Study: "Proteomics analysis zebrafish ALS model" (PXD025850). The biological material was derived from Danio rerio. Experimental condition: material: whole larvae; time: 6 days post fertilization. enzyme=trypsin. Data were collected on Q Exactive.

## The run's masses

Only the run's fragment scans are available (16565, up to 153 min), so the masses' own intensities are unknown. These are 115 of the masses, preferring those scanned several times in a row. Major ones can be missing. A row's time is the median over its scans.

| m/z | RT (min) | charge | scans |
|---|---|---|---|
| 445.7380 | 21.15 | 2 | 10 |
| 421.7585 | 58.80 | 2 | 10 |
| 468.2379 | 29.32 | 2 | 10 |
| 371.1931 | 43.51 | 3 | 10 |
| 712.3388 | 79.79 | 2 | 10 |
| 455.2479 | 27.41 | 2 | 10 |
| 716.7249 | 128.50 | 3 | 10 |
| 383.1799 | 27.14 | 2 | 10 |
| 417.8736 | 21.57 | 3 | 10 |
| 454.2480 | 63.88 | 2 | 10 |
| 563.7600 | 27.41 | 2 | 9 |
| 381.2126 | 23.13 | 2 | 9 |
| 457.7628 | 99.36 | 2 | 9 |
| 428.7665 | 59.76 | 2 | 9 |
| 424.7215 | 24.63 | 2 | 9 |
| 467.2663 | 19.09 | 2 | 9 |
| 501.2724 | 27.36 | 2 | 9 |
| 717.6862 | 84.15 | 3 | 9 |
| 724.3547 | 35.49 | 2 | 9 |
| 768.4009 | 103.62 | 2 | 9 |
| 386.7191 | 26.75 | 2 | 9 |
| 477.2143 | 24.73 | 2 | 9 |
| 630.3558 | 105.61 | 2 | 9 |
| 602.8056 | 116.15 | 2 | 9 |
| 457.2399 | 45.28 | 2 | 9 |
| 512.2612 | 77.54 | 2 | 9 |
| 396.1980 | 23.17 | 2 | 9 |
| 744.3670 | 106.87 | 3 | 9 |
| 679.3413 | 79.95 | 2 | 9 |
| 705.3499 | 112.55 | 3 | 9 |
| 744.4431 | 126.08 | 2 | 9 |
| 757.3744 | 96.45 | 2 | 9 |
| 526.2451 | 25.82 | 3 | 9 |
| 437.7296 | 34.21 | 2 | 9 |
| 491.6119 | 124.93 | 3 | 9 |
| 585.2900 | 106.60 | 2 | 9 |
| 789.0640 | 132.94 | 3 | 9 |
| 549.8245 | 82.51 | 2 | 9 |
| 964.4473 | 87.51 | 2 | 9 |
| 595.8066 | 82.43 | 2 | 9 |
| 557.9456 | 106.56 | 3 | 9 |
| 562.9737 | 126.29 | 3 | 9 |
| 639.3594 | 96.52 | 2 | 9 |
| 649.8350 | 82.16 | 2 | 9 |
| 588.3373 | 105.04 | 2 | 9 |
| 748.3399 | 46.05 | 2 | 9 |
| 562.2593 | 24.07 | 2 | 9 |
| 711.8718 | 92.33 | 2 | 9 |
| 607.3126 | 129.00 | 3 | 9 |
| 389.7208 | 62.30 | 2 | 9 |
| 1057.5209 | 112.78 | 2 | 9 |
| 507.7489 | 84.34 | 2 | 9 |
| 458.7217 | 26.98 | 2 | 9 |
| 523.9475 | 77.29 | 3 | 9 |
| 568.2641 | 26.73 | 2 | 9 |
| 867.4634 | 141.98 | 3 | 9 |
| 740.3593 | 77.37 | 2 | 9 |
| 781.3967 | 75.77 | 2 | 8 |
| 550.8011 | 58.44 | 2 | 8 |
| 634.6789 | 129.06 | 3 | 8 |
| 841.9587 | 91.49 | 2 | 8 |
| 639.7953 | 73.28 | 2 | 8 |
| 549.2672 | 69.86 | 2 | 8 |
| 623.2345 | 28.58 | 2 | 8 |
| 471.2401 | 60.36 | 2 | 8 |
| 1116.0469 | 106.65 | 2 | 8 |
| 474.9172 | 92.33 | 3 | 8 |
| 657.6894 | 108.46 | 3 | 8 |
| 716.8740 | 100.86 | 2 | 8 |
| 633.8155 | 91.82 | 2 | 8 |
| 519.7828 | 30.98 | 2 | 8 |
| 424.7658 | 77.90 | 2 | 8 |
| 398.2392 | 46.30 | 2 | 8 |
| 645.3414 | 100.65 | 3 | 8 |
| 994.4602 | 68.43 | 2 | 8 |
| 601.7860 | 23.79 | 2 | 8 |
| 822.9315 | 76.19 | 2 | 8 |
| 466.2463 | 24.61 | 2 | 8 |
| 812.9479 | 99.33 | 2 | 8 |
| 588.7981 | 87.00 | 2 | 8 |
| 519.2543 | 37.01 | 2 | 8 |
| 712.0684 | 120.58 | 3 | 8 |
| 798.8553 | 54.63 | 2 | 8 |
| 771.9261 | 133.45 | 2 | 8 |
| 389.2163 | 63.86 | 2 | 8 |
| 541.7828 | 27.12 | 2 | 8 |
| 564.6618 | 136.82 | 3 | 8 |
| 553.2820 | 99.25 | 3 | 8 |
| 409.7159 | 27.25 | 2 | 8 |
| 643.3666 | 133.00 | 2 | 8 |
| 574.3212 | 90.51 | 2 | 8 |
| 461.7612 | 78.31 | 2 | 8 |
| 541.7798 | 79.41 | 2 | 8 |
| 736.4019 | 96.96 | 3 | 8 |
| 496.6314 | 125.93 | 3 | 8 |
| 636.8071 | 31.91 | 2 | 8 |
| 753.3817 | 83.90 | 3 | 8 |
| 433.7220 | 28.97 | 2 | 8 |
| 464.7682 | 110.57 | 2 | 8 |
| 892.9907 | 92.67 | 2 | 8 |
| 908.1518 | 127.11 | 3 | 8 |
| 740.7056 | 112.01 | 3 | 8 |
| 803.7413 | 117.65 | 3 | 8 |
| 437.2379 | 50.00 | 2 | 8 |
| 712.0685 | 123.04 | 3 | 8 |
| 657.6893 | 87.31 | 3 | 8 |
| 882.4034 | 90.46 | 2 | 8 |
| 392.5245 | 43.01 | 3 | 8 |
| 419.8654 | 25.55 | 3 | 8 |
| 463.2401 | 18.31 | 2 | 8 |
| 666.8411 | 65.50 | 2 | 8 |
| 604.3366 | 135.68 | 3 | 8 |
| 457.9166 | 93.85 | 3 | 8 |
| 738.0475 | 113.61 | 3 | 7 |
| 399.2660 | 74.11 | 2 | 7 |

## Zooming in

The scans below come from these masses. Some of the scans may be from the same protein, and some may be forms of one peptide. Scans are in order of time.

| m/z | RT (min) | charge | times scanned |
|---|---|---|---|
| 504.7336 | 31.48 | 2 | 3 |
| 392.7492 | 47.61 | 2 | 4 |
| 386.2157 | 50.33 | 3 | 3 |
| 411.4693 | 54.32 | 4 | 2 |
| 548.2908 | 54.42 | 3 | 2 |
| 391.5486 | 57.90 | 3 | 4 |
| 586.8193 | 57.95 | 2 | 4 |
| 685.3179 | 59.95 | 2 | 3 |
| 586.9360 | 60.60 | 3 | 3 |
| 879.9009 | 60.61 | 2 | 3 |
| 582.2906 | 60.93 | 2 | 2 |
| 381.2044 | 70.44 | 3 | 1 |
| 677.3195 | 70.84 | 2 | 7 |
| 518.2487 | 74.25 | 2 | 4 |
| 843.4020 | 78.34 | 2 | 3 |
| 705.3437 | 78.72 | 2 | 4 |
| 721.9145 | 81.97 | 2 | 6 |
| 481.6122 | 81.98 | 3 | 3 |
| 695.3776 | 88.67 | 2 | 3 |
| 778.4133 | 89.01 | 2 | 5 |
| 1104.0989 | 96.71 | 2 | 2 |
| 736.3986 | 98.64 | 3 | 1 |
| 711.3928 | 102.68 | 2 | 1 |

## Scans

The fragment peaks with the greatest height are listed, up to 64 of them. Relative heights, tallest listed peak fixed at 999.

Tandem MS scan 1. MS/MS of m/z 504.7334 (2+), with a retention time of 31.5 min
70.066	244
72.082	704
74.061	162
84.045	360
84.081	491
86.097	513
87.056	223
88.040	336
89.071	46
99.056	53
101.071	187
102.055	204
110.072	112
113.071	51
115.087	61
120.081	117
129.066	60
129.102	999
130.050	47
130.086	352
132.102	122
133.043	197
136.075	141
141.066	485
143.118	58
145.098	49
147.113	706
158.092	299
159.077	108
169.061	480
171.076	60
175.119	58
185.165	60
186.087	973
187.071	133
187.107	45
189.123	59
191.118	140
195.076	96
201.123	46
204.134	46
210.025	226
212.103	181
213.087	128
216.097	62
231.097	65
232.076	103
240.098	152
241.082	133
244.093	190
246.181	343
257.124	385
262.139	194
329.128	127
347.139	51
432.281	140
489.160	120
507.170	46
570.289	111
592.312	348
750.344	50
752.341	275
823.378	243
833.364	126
Proposed peptides:
  ANAC[Carbamidomethyl]C[Carbamidomethyl]SVVK	99%
Source protein: a variant or close relative of Calcium-transporting ATPase (atp2a1, Q642Z0)
Explained peaks:
mz,ion
72.082,imm V
84.081,imm K-NH3
87.056,imm N
129.102,y1-H2O
130.086,y1-NH3
133.043,imm C(cam)
147.113,y1
158.092,a2
169.061,b2-NH3
186.087,b2
187.107,int SV
232.076,int AC[Carbamidomethyl]
240.098,b3-NH3
246.181,y2
257.124,b3
329.128,int C[Carbamidomethyl]SV-H2O
347.139,int C[Carbamidomethyl]SV
432.281,y4
507.170,int C[Carbamidomethyl]C[Carbamidomethyl]SV
592.312,y5
752.341,y6
823.378,y7

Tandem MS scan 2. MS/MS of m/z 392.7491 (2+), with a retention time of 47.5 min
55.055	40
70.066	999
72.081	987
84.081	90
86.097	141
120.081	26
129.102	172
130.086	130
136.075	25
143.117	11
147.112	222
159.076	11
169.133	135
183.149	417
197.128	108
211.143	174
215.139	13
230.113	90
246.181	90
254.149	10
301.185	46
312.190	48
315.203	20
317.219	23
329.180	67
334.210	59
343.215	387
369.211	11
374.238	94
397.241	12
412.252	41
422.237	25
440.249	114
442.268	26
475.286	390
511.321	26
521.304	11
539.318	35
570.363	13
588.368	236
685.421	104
Proposed peptides:
  VPLTGAVK	99%
Source protein: a variant or close relative of Calcium-transporting ATPase (atp2a1, Q642Z0)
Explained peaks:
mz,ion
70.066,imm P
72.081,imm V
84.081,imm K-NH3
86.097,imm L/I
129.102,y1-H2O
130.086,y1-NH3
147.112,y1
159.076,int TG
169.133,a2
183.149,int PL-CO
197.128,b2
211.143,int PL
215.139,int LT
230.113,int TGA
246.181,y2
312.190,int PLT
317.219,y3
329.180,int TGAV
334.210,y7-H2O++
343.215,y7++
369.211,int PLTG
374.238,y4
440.249,int PLTGA
475.286,y5
511.321,a6
521.304,b6-H2O
539.318,b6
570.363,y6-H2O
588.368,y6
685.421,y7

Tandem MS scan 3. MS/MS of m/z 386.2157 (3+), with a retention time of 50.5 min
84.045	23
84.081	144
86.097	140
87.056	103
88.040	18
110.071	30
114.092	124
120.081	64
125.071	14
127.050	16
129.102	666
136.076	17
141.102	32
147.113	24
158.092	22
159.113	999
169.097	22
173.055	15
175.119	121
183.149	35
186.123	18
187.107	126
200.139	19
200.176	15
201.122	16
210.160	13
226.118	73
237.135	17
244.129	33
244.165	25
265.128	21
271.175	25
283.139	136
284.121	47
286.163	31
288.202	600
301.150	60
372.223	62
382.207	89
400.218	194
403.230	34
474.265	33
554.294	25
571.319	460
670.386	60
Proposed peptides:
  SVGDKVPADIR	99%
Source protein: Calcium-transporting ATPase (atp2a1, Q642Z0)
Explained peaks:
mz,ion
84.081,imm K-NH3
86.097,imm L/I
88.040,imm D
158.092,y1-NH3
159.113,a2
169.097,b2-H2O
173.055,int GD
175.119,y1
187.107,b2
226.118,b3-H2O
244.129,b3
271.175,y2-NH3
284.121,int PAD
286.163,y5++
288.202,y2
301.150,int GDK
400.218,int VGDK
403.230,y3
474.265,y4
554.294,y5-NH3
571.319,y5
670.386,y6

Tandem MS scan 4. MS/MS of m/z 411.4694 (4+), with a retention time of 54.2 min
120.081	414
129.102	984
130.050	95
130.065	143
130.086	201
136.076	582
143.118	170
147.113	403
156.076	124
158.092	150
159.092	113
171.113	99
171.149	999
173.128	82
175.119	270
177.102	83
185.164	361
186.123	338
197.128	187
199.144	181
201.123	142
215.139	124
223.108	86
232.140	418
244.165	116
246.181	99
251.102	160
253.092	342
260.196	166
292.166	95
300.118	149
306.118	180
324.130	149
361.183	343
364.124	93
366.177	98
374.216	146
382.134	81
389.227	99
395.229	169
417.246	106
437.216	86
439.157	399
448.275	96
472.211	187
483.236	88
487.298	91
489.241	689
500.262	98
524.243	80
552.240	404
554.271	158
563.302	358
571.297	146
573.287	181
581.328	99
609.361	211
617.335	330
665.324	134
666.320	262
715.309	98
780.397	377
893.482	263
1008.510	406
Proposed peptides:
  VVLGEHDIYKQEGR	99%
Source protein: pancreatic elastase (cela1.6, Q6AZC0)
Explained peaks:
mz,ion
136.076,imm Y
158.092,y1-NH3
171.149,a2
175.119,y1
199.144,b2
232.140,y2
306.118,int GEH-H2O
324.130,int GEH
361.183,y3
364.124,int EHD-H2O
366.177,int HDI
382.134,int EHD
437.216,int LGEH
439.157,int GEHD
472.211,y4-NH3
489.241,y4
573.287,y9++
617.335,y5
666.320,y11++
780.397,y6
893.482,y7
1008.510,y8

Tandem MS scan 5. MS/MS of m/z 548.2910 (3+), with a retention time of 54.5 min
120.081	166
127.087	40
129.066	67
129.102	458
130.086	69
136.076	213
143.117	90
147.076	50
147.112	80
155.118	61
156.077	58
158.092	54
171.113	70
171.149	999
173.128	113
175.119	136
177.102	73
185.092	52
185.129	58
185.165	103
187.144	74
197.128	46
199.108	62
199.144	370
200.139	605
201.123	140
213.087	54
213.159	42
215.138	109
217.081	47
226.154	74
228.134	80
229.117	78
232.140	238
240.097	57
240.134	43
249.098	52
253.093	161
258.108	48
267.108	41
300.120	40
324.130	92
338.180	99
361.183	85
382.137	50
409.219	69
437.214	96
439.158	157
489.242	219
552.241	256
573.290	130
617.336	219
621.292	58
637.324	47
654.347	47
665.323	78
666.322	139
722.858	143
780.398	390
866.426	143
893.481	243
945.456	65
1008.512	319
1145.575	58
The same neutral mass as scan 4, in a different charge state and at about the same time. Shared peaks include scan 4's y3, y4, y5, y6, y7, y8, y9++ and y11++.
Proposed peptides:
  VVLGEHDIYKQEGR	99%
Source protein: pancreatic elastase (cela1.6, Q6AZC0)
Explained peaks:
mz,ion
136.076,imm Y
143.117,int LG-CO
158.092,y1-NH3
171.113,int LG
171.149,a2
175.119,y1
185.165,int VL-CO
199.144,b2
201.123,int DI-CO
213.159,int VL
229.117,int DI
232.140,y2
240.097,int QE-H2O
249.098,int EH-H2O
253.093,int HD
258.108,int QE
267.108,int EH
324.130,int GEH
361.183,y3
382.137,int EHD
437.214,int LGEH
439.158,int GEHD
489.242,y4
573.290,y9++
617.336,y5
666.322,y11++
722.858,y12++
780.398,y6
893.481,y7
1008.512,y8
1145.575,y9

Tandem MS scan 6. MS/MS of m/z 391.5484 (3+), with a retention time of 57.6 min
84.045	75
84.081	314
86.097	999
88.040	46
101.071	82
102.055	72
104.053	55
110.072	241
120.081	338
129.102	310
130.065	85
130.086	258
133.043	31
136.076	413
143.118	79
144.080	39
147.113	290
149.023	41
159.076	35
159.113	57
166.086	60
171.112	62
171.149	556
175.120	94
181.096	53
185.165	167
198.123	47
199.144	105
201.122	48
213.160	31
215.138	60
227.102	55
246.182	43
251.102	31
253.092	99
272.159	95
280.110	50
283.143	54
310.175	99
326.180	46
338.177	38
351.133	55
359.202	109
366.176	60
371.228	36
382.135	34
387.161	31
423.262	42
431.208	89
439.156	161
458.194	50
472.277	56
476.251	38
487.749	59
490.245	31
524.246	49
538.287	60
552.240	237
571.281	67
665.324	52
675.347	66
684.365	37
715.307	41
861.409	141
Compared with scan 4, the neutral mass is about 470.23 Da lighter. Recurring here: that scan's b2. Moved by the same mass, divided by the ion's charge: that scan's y5 to 147.113 (y1 here), y6 to 310.175 (y2 here), y7 to 423.262 (y3 here), y8 to 538.287 (y4 here), y9++ to 338.177 (y5++ here).
Proposed peptides:
  VVLGEHDIYK	99%
Source protein: pancreatic elastase (cela1.6, Q6AZC0)
Explained peaks:
mz,ion
84.045,imm E-H2O
84.081,imm K-NH3
86.097,imm L/I
88.040,imm D
102.055,imm E
110.072,imm H
129.102,y1-H2O
130.086,y1-NH3
136.076,imm Y
143.118,int LG-CO
147.113,y1
171.112,int LG
171.149,a2
185.165,int VL-CO
199.144,b2
213.160,int VL
253.092,int HD
310.175,y2
338.177,y5++
366.176,int HDI
382.135,int EHD
423.262,y3
431.208,y7++
439.156,int GEHD
487.749,y8++
538.287,y4
675.347,y5
861.409,y7

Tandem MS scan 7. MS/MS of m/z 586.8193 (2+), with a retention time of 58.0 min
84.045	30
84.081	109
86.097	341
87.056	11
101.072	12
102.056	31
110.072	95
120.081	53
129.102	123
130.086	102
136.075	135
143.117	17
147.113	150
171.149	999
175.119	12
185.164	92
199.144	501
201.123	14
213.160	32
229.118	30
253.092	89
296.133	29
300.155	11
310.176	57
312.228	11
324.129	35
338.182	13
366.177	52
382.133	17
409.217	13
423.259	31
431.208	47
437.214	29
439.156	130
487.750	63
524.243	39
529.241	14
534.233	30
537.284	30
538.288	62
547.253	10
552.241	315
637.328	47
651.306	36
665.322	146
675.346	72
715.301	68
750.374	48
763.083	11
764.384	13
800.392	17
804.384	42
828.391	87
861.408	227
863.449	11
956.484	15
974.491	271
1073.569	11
Same neutral mass as scan 6, in a different charge state and at about the same time. Recurring here: that scan's y1, y2, y3, y4, y5, y7, y7++ and y8++.
Proposed peptides:
  VVLGEHDIYK	99%
Source protein: pancreatic elastase (cela1.6, Q6AZC0)
Explained peaks:
mz,ion
84.045,imm E-H2O
84.081,imm K-NH3
86.097,imm L/I
102.056,imm E
110.072,imm H
129.102,y1-H2O
130.086,y1-NH3
136.075,imm Y
147.113,y1
171.149,a2
185.164,int VL-CO
199.144,b2
201.123,int DI-CO
213.160,int VL
229.118,int DI
253.092,int HD
300.155,int LGE
310.176,y2
312.228,b3
324.129,int GEH
366.177,int HDI
382.133,int EHD
423.259,y3
431.208,y7++
437.214,int LGEH
439.156,int GEHD
487.750,y8++
529.241,int HDIY
537.284,y9++
538.288,y4
675.346,y5
750.374,b7
804.384,y6
861.408,y7
956.484,y8-H2O
974.491,y8
1073.569,y9

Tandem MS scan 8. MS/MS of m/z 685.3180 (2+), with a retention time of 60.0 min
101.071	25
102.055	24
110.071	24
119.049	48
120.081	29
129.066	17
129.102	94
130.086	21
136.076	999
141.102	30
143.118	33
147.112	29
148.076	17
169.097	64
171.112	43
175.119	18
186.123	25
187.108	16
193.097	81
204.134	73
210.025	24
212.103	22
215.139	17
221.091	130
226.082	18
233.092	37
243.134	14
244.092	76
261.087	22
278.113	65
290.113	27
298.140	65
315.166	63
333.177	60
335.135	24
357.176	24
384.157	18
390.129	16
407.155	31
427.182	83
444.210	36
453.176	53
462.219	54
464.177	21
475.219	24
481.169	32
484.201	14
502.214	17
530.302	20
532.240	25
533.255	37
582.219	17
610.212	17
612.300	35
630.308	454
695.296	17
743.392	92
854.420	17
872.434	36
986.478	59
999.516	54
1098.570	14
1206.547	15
Proposed peptides:
  YGYNELPAEEGK	99%
Source protein: a variant or close relative of Calcium-transporting ATPase (atp2a1, Q642Z0)
Explained peaks:
mz,ion
102.055,imm E
129.102,y1-H2O
130.086,y1-NH3
136.076,imm Y
141.102,int PA-CO
147.112,y1
169.097,int PA
186.123,y2-H2O
187.108,y2-NH3
193.097,a2
204.134,y2
215.139,int EL-CO
221.091,b2
226.082,int NE-H2O
243.134,int EL
244.092,int NE
278.113,int YN
298.140,int PAE
315.166,y3-H2O
333.177,y3
335.135,int GYN
357.176,int NEL
384.157,b3
407.155,int YNE
427.182,int PAEE
444.210,y4-H2O
462.219,y4
464.177,int GYNE
481.169,b4-NH3
484.201,int PAEEG
533.255,y5
610.212,b5-NH3
612.300,y6-H2O
630.308,y6
743.392,y7
854.420,y8-H2O
872.434,y8
986.478,y9

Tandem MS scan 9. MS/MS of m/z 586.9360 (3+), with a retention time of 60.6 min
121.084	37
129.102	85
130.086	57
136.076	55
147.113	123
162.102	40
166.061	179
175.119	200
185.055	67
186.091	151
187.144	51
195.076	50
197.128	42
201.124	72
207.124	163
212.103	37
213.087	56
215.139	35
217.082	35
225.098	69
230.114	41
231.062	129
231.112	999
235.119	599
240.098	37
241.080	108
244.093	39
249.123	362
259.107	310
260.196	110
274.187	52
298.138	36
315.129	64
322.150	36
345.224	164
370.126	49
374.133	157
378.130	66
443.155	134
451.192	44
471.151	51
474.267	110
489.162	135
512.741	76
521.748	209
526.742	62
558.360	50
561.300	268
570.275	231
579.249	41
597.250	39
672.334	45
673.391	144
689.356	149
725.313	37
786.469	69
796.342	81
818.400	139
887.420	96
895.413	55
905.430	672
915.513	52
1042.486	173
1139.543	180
Proposed peptides:
  EFDDLPHSEQSEAVR	99%
Source protein: a variant or close relative of Calcium-transporting ATPase (atp2a1, Q642Z0)
Explained peaks:
mz,ion
175.119,y1
207.124,int PH-CO
217.082,int SE
225.098,int HS
231.062,int DD
235.119,int PH
249.123,a2
259.107,b2-H2O
274.187,y2
322.150,int PHS
345.224,y3
374.133,b3-H2O
378.130,int FDD
451.192,int PHSE
474.267,y4
489.162,b4-H2O
512.741,y9-H2O++
521.748,y9++
561.300,y5
570.275,y10++
579.249,int PHSEQ
672.334,y6-NH3
689.356,y6
818.400,y7
887.420,y8-H2O
905.430,y8
1042.486,y9
1139.543,y10

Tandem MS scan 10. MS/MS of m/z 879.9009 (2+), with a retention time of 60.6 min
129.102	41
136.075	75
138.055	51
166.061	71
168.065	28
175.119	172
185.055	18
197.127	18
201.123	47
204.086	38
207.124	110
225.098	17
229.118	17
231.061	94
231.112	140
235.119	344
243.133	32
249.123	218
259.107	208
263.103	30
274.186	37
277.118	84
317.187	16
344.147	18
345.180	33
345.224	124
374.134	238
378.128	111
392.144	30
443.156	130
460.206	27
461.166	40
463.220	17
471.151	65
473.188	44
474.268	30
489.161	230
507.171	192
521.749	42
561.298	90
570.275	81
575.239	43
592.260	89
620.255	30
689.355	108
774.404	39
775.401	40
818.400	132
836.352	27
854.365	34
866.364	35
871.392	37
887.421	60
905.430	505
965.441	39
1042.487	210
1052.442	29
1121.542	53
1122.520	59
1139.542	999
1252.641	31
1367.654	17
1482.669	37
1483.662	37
Same neutral mass as scan 9, in a different charge state and at about the same time. Recurring here: scan 9's y5, y6, y7, y8, y9, y9++, y10 and y10++.
Proposed peptides:
  EFDDLPHSEQSEAVR	99%
Source protein: a variant or close relative of Calcium-transporting ATPase (atp2a1, Q642Z0)
Explained peaks:
mz,ion
175.119,y1
201.123,int DL-CO
207.124,int PH-CO
225.098,int HS
229.118,int DL
231.061,int DD
235.119,int PH
249.123,a2
259.107,b2-H2O
263.103,int FD
274.186,y2
277.118,b2
344.147,int DDL
345.224,y3
374.134,b3-H2O
378.128,int FDD
392.144,b3
474.268,y4
489.161,b4-H2O
507.171,b4
521.749,y9++
561.298,y5
570.275,y10++
592.260,a5
620.255,b5
689.355,y6
818.400,y7
836.352,b7-H2O
854.365,b7
871.392,p-NH3++
887.421,y8-H2O
905.430,y8
1042.487,y9
1121.542,y10-H2O
1122.520,y10-NH3
1139.542,y10
1367.654,y12
1482.669,y13
1483.662,y13 isotope

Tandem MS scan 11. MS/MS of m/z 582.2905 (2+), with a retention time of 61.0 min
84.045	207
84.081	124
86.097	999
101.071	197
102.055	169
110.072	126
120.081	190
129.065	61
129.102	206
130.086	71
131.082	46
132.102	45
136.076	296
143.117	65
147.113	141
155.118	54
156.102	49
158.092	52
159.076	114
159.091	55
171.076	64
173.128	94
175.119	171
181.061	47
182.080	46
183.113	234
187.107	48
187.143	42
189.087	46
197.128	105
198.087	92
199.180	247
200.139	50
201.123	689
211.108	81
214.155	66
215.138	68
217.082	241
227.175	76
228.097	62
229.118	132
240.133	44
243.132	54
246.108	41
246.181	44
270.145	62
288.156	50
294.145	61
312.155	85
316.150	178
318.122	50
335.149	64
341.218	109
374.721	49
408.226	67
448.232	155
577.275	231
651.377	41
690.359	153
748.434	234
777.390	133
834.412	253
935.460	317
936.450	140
Proposed peptides:
  EVTGSIELC[Carbamidomethyl]R	99%
Source protein: a variant or close relative of Calcium-transporting ATPase (atp2a1, Q642Z0)
Explained peaks:
mz,ion
84.045,imm E-H2O
86.097,imm L/I
102.055,a1
131.082,int TG-CO
158.092,y1-NH3
159.076,int TG
175.119,y1
201.123,a2
211.108,b2-H2O
215.138,int IE-CO
228.097,int TGS-H2O
229.118,b2
243.132,int IE
246.108,int TGS
312.155,b3-H2O
318.122,y2-NH3
335.149,y2
448.232,y3
577.275,y4
690.359,y5
777.390,y6
834.412,y7
935.460,y8

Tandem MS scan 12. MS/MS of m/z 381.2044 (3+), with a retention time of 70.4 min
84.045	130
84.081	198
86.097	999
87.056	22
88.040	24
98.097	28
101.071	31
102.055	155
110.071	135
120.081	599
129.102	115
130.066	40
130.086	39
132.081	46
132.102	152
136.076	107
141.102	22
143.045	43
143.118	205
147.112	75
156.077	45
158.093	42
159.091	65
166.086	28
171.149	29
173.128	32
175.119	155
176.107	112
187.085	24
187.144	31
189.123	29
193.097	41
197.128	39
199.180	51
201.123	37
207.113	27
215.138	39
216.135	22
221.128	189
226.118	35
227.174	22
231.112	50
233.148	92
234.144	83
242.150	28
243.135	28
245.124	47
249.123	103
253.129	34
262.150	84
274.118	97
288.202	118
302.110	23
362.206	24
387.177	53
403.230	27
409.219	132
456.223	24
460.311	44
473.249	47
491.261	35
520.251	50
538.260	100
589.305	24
Proposed peptides:
  KNFTLEFSR	99%
Source protein: a variant or close relative of Calcium-transporting ATPase (atp2a1, Q642Z0)
Explained peaks:
mz,ion
84.045,imm E-H2O
84.081,imm K-NH3
86.097,imm L/I
87.056,imm N
102.055,imm E
120.081,imm F
158.093,y1-NH3
175.119,y1
187.144,int TL-CO
197.128,int TL-H2O
215.138,int TL
221.128,int FT-CO
226.118,b2-NH3
231.112,int FT-H2O
243.135,int LE
245.124,y2-NH3
249.123,int FT
262.150,y2
362.206,int FTL
409.219,y3
473.249,b4-H2O
491.261,b4
520.251,y4-H2O
538.260,y4

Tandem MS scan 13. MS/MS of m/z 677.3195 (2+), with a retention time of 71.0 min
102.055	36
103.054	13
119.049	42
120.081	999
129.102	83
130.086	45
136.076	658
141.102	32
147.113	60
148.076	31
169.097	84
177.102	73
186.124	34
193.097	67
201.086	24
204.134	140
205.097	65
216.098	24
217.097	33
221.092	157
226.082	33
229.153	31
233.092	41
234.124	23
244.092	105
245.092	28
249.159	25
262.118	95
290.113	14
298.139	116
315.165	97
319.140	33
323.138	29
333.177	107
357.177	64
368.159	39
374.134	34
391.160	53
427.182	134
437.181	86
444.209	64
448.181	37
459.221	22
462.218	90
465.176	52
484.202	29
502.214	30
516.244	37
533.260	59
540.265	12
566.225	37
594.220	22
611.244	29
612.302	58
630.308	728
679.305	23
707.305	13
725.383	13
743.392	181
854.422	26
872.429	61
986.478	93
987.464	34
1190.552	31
Proposed peptides:
  YGFNELPAEEGK	99%
Source protein: Calcium-transporting ATPase (atp2a1, Q642Z0)
Explained peaks:
mz,ion
102.055,imm E
120.081,imm F
129.102,y1-H2O
130.086,y1-NH3
136.076,imm Y
141.102,int PA-CO
147.113,y1
169.097,int PA
177.102,int GF-CO
186.124,y2-H2O
193.097,a2
201.086,int AE
204.134,y2
205.097,int GF
216.098,int NE-CO
221.092,b2
226.082,int NE-H2O
234.124,int FN-CO
244.092,int NE
262.118,int FN
298.139,int PAE
315.165,y3-H2O
319.140,int GFN
333.177,y3
357.177,int NEL
368.159,b3
391.160,int FNE
427.182,int PAEE
444.209,y4-H2O
448.181,int GFNE
462.218,y4
465.176,b4-NH3
484.202,int PAEEG
533.260,y5
594.220,b5-NH3
611.244,b5
612.302,y6-H2O
630.308,y6
707.305,b6-NH3
725.383,y7-H2O
743.392,y7
854.422,y8-H2O
872.429,y8
986.478,y9

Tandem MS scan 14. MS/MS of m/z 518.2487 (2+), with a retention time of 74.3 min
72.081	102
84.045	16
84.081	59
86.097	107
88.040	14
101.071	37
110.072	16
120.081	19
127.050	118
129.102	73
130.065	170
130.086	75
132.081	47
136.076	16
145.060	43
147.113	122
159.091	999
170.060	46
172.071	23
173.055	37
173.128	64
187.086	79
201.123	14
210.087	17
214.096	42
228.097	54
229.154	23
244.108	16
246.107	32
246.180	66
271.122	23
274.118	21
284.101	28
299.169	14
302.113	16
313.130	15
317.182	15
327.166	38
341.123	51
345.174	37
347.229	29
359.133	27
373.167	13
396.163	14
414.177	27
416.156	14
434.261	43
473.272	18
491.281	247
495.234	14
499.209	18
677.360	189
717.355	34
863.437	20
Proposed peptides:
  GDWWGSTVK	99%
Source protein: pancreatic elastase (cela1.6, Q6AZC0)
Explained peaks:
mz,ion
72.081,imm V
84.081,imm K-NH3
88.040,imm D
129.102,y1-H2O
130.086,y1-NH3
145.060,a2
147.113,y1
159.091,imm W
173.055,b2
173.128,int TV-CO
201.123,int TV
228.097,int GST-H2O
229.154,y2-NH3
244.108,int WG
246.107,int GST
246.180,y2
274.118,int DW-CO
302.113,int DW
341.123,b3-H2O
345.174,int GSTV
347.229,y3
359.133,b3
373.167,int WW
434.261,y4
473.272,y5-H2O
491.281,y5
677.360,y6
863.437,y7

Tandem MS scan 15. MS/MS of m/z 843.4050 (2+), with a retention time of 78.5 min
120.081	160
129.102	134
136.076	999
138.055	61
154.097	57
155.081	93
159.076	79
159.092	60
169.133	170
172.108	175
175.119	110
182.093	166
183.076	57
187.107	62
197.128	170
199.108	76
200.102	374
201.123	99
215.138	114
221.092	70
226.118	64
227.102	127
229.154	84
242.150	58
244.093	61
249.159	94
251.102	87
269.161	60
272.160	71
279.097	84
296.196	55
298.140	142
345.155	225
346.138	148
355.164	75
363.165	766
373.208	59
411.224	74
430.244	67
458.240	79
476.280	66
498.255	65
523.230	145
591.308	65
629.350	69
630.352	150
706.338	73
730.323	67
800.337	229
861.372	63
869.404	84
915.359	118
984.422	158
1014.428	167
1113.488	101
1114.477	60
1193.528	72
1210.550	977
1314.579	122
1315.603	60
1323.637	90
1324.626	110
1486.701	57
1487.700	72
Proposed peptides:
  QAYLPVVDYNTC[Carbamidomethyl]SR	99%
Source protein: pancreatic elastase (cela1.6, Q6AZC0)
Explained peaks:
mz,ion
136.076,imm Y
169.133,int PV-CO
172.108,a2
175.119,y1
182.093,b2-H2O
183.076,b2-NH3
197.128,int PV
200.102,b2
251.102,int DY-CO
279.097,int DY
296.196,int PVV
345.155,b3-H2O
346.138,b3-NH3
363.165,b3
411.224,int PVVD
458.240,b4-H2O
523.230,y4
800.337,y6
915.359,y7
1014.428,y8
1113.488,y9
1193.528,y10-NH3
1210.550,y10
1323.637,y11
1486.701,y12
1487.700,y12 isotope

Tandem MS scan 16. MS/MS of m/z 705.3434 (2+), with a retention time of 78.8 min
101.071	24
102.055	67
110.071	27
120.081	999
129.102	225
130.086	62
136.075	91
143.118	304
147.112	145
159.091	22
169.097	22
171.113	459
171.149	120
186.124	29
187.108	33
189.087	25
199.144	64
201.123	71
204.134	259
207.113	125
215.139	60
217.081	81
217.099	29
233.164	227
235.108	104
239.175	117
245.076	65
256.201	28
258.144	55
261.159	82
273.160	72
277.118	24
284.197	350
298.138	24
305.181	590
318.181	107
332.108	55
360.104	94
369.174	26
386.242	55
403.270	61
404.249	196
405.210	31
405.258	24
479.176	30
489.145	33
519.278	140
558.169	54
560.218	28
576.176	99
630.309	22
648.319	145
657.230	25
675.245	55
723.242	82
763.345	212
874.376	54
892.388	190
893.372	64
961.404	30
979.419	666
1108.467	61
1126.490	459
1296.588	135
Proposed peptides:
  IGIFSEDEDVTGK	99%
Source protein: a variant or close relative of Calcium-transporting ATPase (atp2a1, Q642Z0)
Explained peaks:
mz,ion
102.055,imm E
120.081,imm F
129.102,y1-H2O
130.086,y1-NH3
143.118,a2
147.112,y1
171.113,b2
186.124,y2-H2O
187.108,y2-NH3
189.087,int SE-CO
201.123,int VT
204.134,y2
207.113,int FS-CO
217.081,int SE
217.099,int FS-H2O
233.164,int IF-CO
235.108,int FS
245.076,int ED
256.201,a3
258.144,int VTG
261.159,int IF
284.197,b3
305.181,y3
318.181,int GIF
332.108,int SED
360.104,int DED
386.242,y4-H2O
404.249,y4
405.210,int GIFS
479.176,int FSED
489.145,int EDED
519.278,y5
630.309,y6-H2O
648.319,y6
763.345,y7
874.376,y8-H2O
892.388,y8
961.404,y9-H2O
979.419,y9
1108.467,y10-H2O
1126.490,y10
1296.588,y12

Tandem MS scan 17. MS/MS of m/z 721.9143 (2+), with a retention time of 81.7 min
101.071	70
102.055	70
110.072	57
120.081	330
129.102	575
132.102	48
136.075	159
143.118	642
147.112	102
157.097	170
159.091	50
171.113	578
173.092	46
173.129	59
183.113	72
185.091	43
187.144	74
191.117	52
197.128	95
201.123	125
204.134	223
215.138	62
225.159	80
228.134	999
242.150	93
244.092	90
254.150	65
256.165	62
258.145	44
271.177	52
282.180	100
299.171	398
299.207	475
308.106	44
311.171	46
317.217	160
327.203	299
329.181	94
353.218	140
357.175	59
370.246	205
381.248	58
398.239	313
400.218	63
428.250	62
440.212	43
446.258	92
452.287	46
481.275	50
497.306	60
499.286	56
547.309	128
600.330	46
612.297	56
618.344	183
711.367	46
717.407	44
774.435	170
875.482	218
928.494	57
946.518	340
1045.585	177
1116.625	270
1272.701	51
Proposed peptides:
  AVGVAVATGVATEIGK	99%
Source protein: a variant or close relative of Calcium-transporting ATPase (atp2a1, Q642Z0)
Explained peaks:
mz,ion
102.055,imm E
129.102,y1-H2O
143.118,a2
147.112,y1
157.097,int VG
171.113,b2
173.092,int AT
204.134,y2
228.134,b3
242.150,int AVA
256.165,int VGV
258.145,int TGV
299.207,y3-H2O
317.217,y3
327.203,b4
329.181,int VATG
370.246,a5
398.239,b5
428.250,y4-H2O
446.258,y4
497.306,b6
547.309,y5
600.330,y6-H2O
618.344,y6
717.407,y7
774.435,y8
875.482,y9
946.518,y10
1045.585,y11
1116.625,y12
1272.701,y14

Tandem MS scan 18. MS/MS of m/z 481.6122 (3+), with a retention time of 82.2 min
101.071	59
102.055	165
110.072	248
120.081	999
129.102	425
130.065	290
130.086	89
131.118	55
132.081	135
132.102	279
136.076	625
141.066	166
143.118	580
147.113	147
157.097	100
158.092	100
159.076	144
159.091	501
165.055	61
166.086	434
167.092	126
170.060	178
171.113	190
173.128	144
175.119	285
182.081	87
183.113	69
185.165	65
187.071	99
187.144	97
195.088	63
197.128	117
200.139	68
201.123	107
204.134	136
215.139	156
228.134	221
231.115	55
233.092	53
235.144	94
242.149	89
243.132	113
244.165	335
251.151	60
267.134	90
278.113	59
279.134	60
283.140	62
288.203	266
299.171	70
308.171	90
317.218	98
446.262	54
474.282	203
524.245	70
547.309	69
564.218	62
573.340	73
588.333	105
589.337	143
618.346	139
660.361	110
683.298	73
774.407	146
Same neutral mass as scan 17, at another charge. The peaks in common include scan 17's b2, b3, y1, y2, y3, y4, y5 and y6.
Proposed peptides:
  AVGVAVATGVATEIGK	99%
Source protein: a variant or close relative of Calcium-transporting ATPase (atp2a1, Q642Z0)
Explained peaks:
mz,ion
102.055,imm E
129.102,y1-H2O
130.086,y1-NH3
143.118,a2
147.113,y1
171.113,b2
200.139,a3
204.134,y2
228.134,b3
317.218,y3
446.262,y4
547.309,y5
618.346,y6

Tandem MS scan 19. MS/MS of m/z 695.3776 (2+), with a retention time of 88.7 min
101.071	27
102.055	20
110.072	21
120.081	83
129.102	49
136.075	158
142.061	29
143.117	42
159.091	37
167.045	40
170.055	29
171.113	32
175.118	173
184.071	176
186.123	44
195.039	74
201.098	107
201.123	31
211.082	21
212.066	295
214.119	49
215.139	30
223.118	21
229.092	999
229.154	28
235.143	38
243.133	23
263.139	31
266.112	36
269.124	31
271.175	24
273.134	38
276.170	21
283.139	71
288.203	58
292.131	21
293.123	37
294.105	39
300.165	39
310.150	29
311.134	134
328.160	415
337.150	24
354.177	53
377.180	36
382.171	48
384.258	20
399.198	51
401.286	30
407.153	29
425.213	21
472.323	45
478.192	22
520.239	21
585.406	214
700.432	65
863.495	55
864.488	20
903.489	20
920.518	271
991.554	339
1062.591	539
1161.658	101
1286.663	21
Proposed peptides:
  NNVAAGYDIALLR	99%
Source protein: pancreatic elastase (cela1.6, Q6AZC0)
Explained peaks:
mz,ion
136.075,imm Y
143.117,int VA-CO
171.113,int VA
175.118,y1
186.123,int NV-CO
201.098,a2
211.082,b2-H2O
212.066,b2-NH3
214.119,int NV
229.092,b2
271.175,y2-NH3
288.203,y2
292.131,int AGY
300.165,a3
310.150,b3-H2O
311.134,b3-NH3
328.160,b3
382.171,b4-NH3
384.258,y3-NH3
399.198,b4
401.286,y3
407.153,int AGYD
472.323,y4
585.406,y5
700.432,y6
863.495,y7
903.489,y8-NH3
920.518,y8
991.554,y9
1062.591,y10
1161.658,y11

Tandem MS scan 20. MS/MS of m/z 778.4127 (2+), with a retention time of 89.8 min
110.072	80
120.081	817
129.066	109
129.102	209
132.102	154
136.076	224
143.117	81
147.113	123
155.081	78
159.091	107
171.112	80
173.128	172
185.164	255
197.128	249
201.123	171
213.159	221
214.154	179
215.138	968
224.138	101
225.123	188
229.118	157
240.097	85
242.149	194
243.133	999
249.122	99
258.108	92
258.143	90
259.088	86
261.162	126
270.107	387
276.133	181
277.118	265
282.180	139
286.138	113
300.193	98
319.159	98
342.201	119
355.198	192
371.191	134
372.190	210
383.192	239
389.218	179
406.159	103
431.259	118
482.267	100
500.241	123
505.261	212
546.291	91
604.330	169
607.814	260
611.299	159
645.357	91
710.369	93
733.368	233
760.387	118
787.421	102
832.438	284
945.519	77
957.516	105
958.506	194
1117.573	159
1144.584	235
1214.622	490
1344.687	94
Proposed peptides:
  EIVPGDIVEVSVGDK	99%
Source protein: Calcium-transporting ATPase (atp2a1, Q642Z0)
Explained peaks:
mz,ion
129.102,y1-H2O
147.113,y1
215.138,a2
225.123,b2-H2O
243.133,b2
270.107,int PGD
286.138,int GDI
319.159,y3
342.201,b3
383.192,int PGDI
505.261,y5
604.330,y6
607.814,y12++
611.299,b6
733.368,y7
832.438,y8
945.519,y9
1117.573,y11
1214.622,y12

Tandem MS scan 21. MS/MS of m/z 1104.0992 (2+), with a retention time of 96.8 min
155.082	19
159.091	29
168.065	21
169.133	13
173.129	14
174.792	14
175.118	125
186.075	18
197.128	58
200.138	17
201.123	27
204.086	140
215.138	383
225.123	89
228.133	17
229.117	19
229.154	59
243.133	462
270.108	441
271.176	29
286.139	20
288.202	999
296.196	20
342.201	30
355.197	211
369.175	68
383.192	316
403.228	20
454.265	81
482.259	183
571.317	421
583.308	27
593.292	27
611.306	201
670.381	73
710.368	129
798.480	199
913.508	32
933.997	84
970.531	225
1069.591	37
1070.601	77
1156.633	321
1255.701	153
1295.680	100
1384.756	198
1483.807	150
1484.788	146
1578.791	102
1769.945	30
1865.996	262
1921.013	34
Compared with scan 20, this peptide measures about 651.37 Da heavier. The peaks in common include that scan's b2, b3 and b6. Shifted by that mass: scan 20's y1 to 798.480 (y7 here), y3 to 970.531 (y9 here), y5 to 1156.633 (y11 here), y6 to 1255.701 (y12 here), y7 to 1384.756 (y13 here).
Proposed peptides:
  EIVPGDIVEVSVGDKVPADIR	99%
Source protein: Calcium-transporting ATPase (atp2a1, Q642Z0)
Explained peaks:
mz,ion
155.082,int PG
169.133,int VP-CO
175.118,y1
197.128,int VP
201.123,int DI-CO
215.138,a2
225.123,b2-H2O
229.117,int DI
243.133,b2
270.108,int PGD
271.176,y2-NH3
286.139,int GDI
288.202,y2
342.201,b3
369.175,int VPGD
383.192,int PGDI
403.228,y3
482.259,int PGDIV
571.317,y5
583.308,a6
593.292,b6-H2O
611.306,b6
670.381,y6
798.480,y7
913.508,y8
970.531,y9
1069.591,y10
1156.633,y11
1255.701,y12
1384.756,y13
1483.807,y14
1865.996,y18

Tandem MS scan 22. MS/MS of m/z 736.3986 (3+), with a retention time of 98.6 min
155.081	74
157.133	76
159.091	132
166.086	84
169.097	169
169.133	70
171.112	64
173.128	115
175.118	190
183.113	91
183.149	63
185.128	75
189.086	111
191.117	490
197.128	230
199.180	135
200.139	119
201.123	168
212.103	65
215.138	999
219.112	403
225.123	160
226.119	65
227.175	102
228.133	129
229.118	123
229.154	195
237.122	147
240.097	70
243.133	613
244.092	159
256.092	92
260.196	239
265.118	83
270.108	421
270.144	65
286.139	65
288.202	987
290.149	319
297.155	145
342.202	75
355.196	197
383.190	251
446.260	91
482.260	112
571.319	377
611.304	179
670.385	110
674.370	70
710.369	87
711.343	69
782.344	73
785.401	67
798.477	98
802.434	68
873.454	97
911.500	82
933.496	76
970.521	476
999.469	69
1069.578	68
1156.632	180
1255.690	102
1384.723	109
Same neutral mass as scan 21, in a different charge state, but 2 min later. Shared peaks include that scan's y1, y2, y5, y6, y7, y9, y11 and y12.
Proposed peptides:
  EIVPGDIVEVSVGDKVPADIR	99%
Source protein: Calcium-transporting ATPase (atp2a1, Q642Z0)
Explained peaks:
mz,ion
155.081,int PG
169.097,int PA
169.133,int VP-CO
175.118,y1
197.128,int VP
201.123,int DI-CO
215.138,a2
225.123,b2-H2O
229.118,int DI
243.133,b2
270.108,int PGD
286.139,int GDI
288.202,y2
342.202,b3
383.190,int PGDI
482.260,int PGDIV
571.319,y5
611.304,b6
670.385,y6
798.477,y7
933.496,y18++
970.521,y9
1156.632,y11
1255.690,y12
1384.723,y13

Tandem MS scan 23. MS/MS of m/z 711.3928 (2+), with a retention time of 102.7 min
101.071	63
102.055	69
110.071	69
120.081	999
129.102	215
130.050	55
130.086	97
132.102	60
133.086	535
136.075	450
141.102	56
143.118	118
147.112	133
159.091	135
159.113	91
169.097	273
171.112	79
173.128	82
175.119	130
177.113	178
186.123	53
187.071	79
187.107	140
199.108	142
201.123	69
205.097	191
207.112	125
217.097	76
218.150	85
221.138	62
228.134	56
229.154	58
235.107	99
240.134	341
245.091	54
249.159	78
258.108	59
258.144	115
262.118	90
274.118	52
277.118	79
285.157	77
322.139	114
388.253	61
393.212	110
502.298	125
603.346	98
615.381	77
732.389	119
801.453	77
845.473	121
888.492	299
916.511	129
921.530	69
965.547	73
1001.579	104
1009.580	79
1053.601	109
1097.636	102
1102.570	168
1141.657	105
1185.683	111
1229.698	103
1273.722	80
Proposed peptides:
  VSAYISWINGIAK	99%
Source protein: pancreatic elastase (cela1.6, Q6AZC0)
Explained peaks:
mz,ion
129.102,y1-H2O
130.086,y1-NH3
136.075,imm Y
147.112,y1
159.091,imm W
159.113,a2
169.097,b2-H2O
187.107,b2
201.123,y2-NH3
218.150,y2
240.134,b3-H2O
258.144,b3
285.157,int ING
322.139,int SAY
388.253,y4
502.298,y5
615.381,y6
801.453,y7
888.492,y8
1001.579,y9
Probable second peptide in the scan: FGLGEALESEIVR [z=2] - y1 175.119, b2 205.097, y5 603.346, y6 732.389, y7 845.473, y8 916.511, y10 1102.570

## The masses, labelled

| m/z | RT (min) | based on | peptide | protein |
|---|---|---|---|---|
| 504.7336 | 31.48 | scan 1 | ANAC[Carbamidomethyl]C[Carbamidomethyl]SVVK | a variant or close relative of atp2a1 |
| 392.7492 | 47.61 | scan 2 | VPLTGAVK | a variant or close relative of atp2a1 |
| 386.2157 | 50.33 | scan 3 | SVGDKVPADIR | atp2a1 |
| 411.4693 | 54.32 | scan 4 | VVLGEHDIYKQEGR | cela1.6 |
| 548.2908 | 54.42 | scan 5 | VVLGEHDIYKQEGR | cela1.6 |
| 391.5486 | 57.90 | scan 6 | VVLGEHDIYK | cela1.6 |
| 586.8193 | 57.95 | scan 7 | VVLGEHDIYK | cela1.6 |
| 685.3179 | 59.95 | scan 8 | YGYNELPAEEGK | a variant or close relative of atp2a1 |
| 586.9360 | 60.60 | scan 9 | EFDDLPHSEQSEAVR | a variant or close relative of atp2a1 |
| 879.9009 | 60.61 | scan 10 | EFDDLPHSEQSEAVR | a variant or close relative of atp2a1 |
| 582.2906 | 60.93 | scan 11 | EVTGSIELC[Carbamidomethyl]R | a variant or close relative of atp2a1 |
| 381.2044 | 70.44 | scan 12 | KNFTLEFSR | a variant or close relative of atp2a1 |
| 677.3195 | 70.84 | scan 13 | YGFNELPAEEGK | atp2a1 |
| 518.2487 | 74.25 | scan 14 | GDWWGSTVK | cela1.6 |
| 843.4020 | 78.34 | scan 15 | QAYLPVVDYNTC[Carbamidomethyl]SR | cela1.6 |
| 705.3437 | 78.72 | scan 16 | IGIFSEDEDVTGK | a variant or close relative of atp2a1 |
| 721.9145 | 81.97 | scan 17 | AVGVAVATGVATEIGK | a variant or close relative of atp2a1 |
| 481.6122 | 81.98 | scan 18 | AVGVAVATGVATEIGK | a variant or close relative of atp2a1 |
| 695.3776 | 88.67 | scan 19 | NNVAAGYDIALLR | cela1.6 |
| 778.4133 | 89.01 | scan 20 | EIVPGDIVEVSVGDK | atp2a1 |
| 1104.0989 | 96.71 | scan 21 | EIVPGDIVEVSVGDKVPADIR | atp2a1 |
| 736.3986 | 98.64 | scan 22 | EIVPGDIVEVSVGDKVPADIR | atp2a1 |
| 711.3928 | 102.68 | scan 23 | VSAYISWINGIAK | cela1.6 |

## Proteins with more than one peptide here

- Scans 1, 2, 3, 8, 9, 10, 11, 12, 13, 16, 17, 18, 20, 21 and 22: 12 peptides of Calcium-transporting ATPase (atp2a1, Q642Z0) or of its close relatives.
- Scans 4, 5, 6, 7, 14, 15, 19 and 23: 6 peptides of pancreatic elastase (cela1.6, Q6AZC0). These scans cover residues 84-97, 115-127, 176-198 and 254-266 of its 266 residues.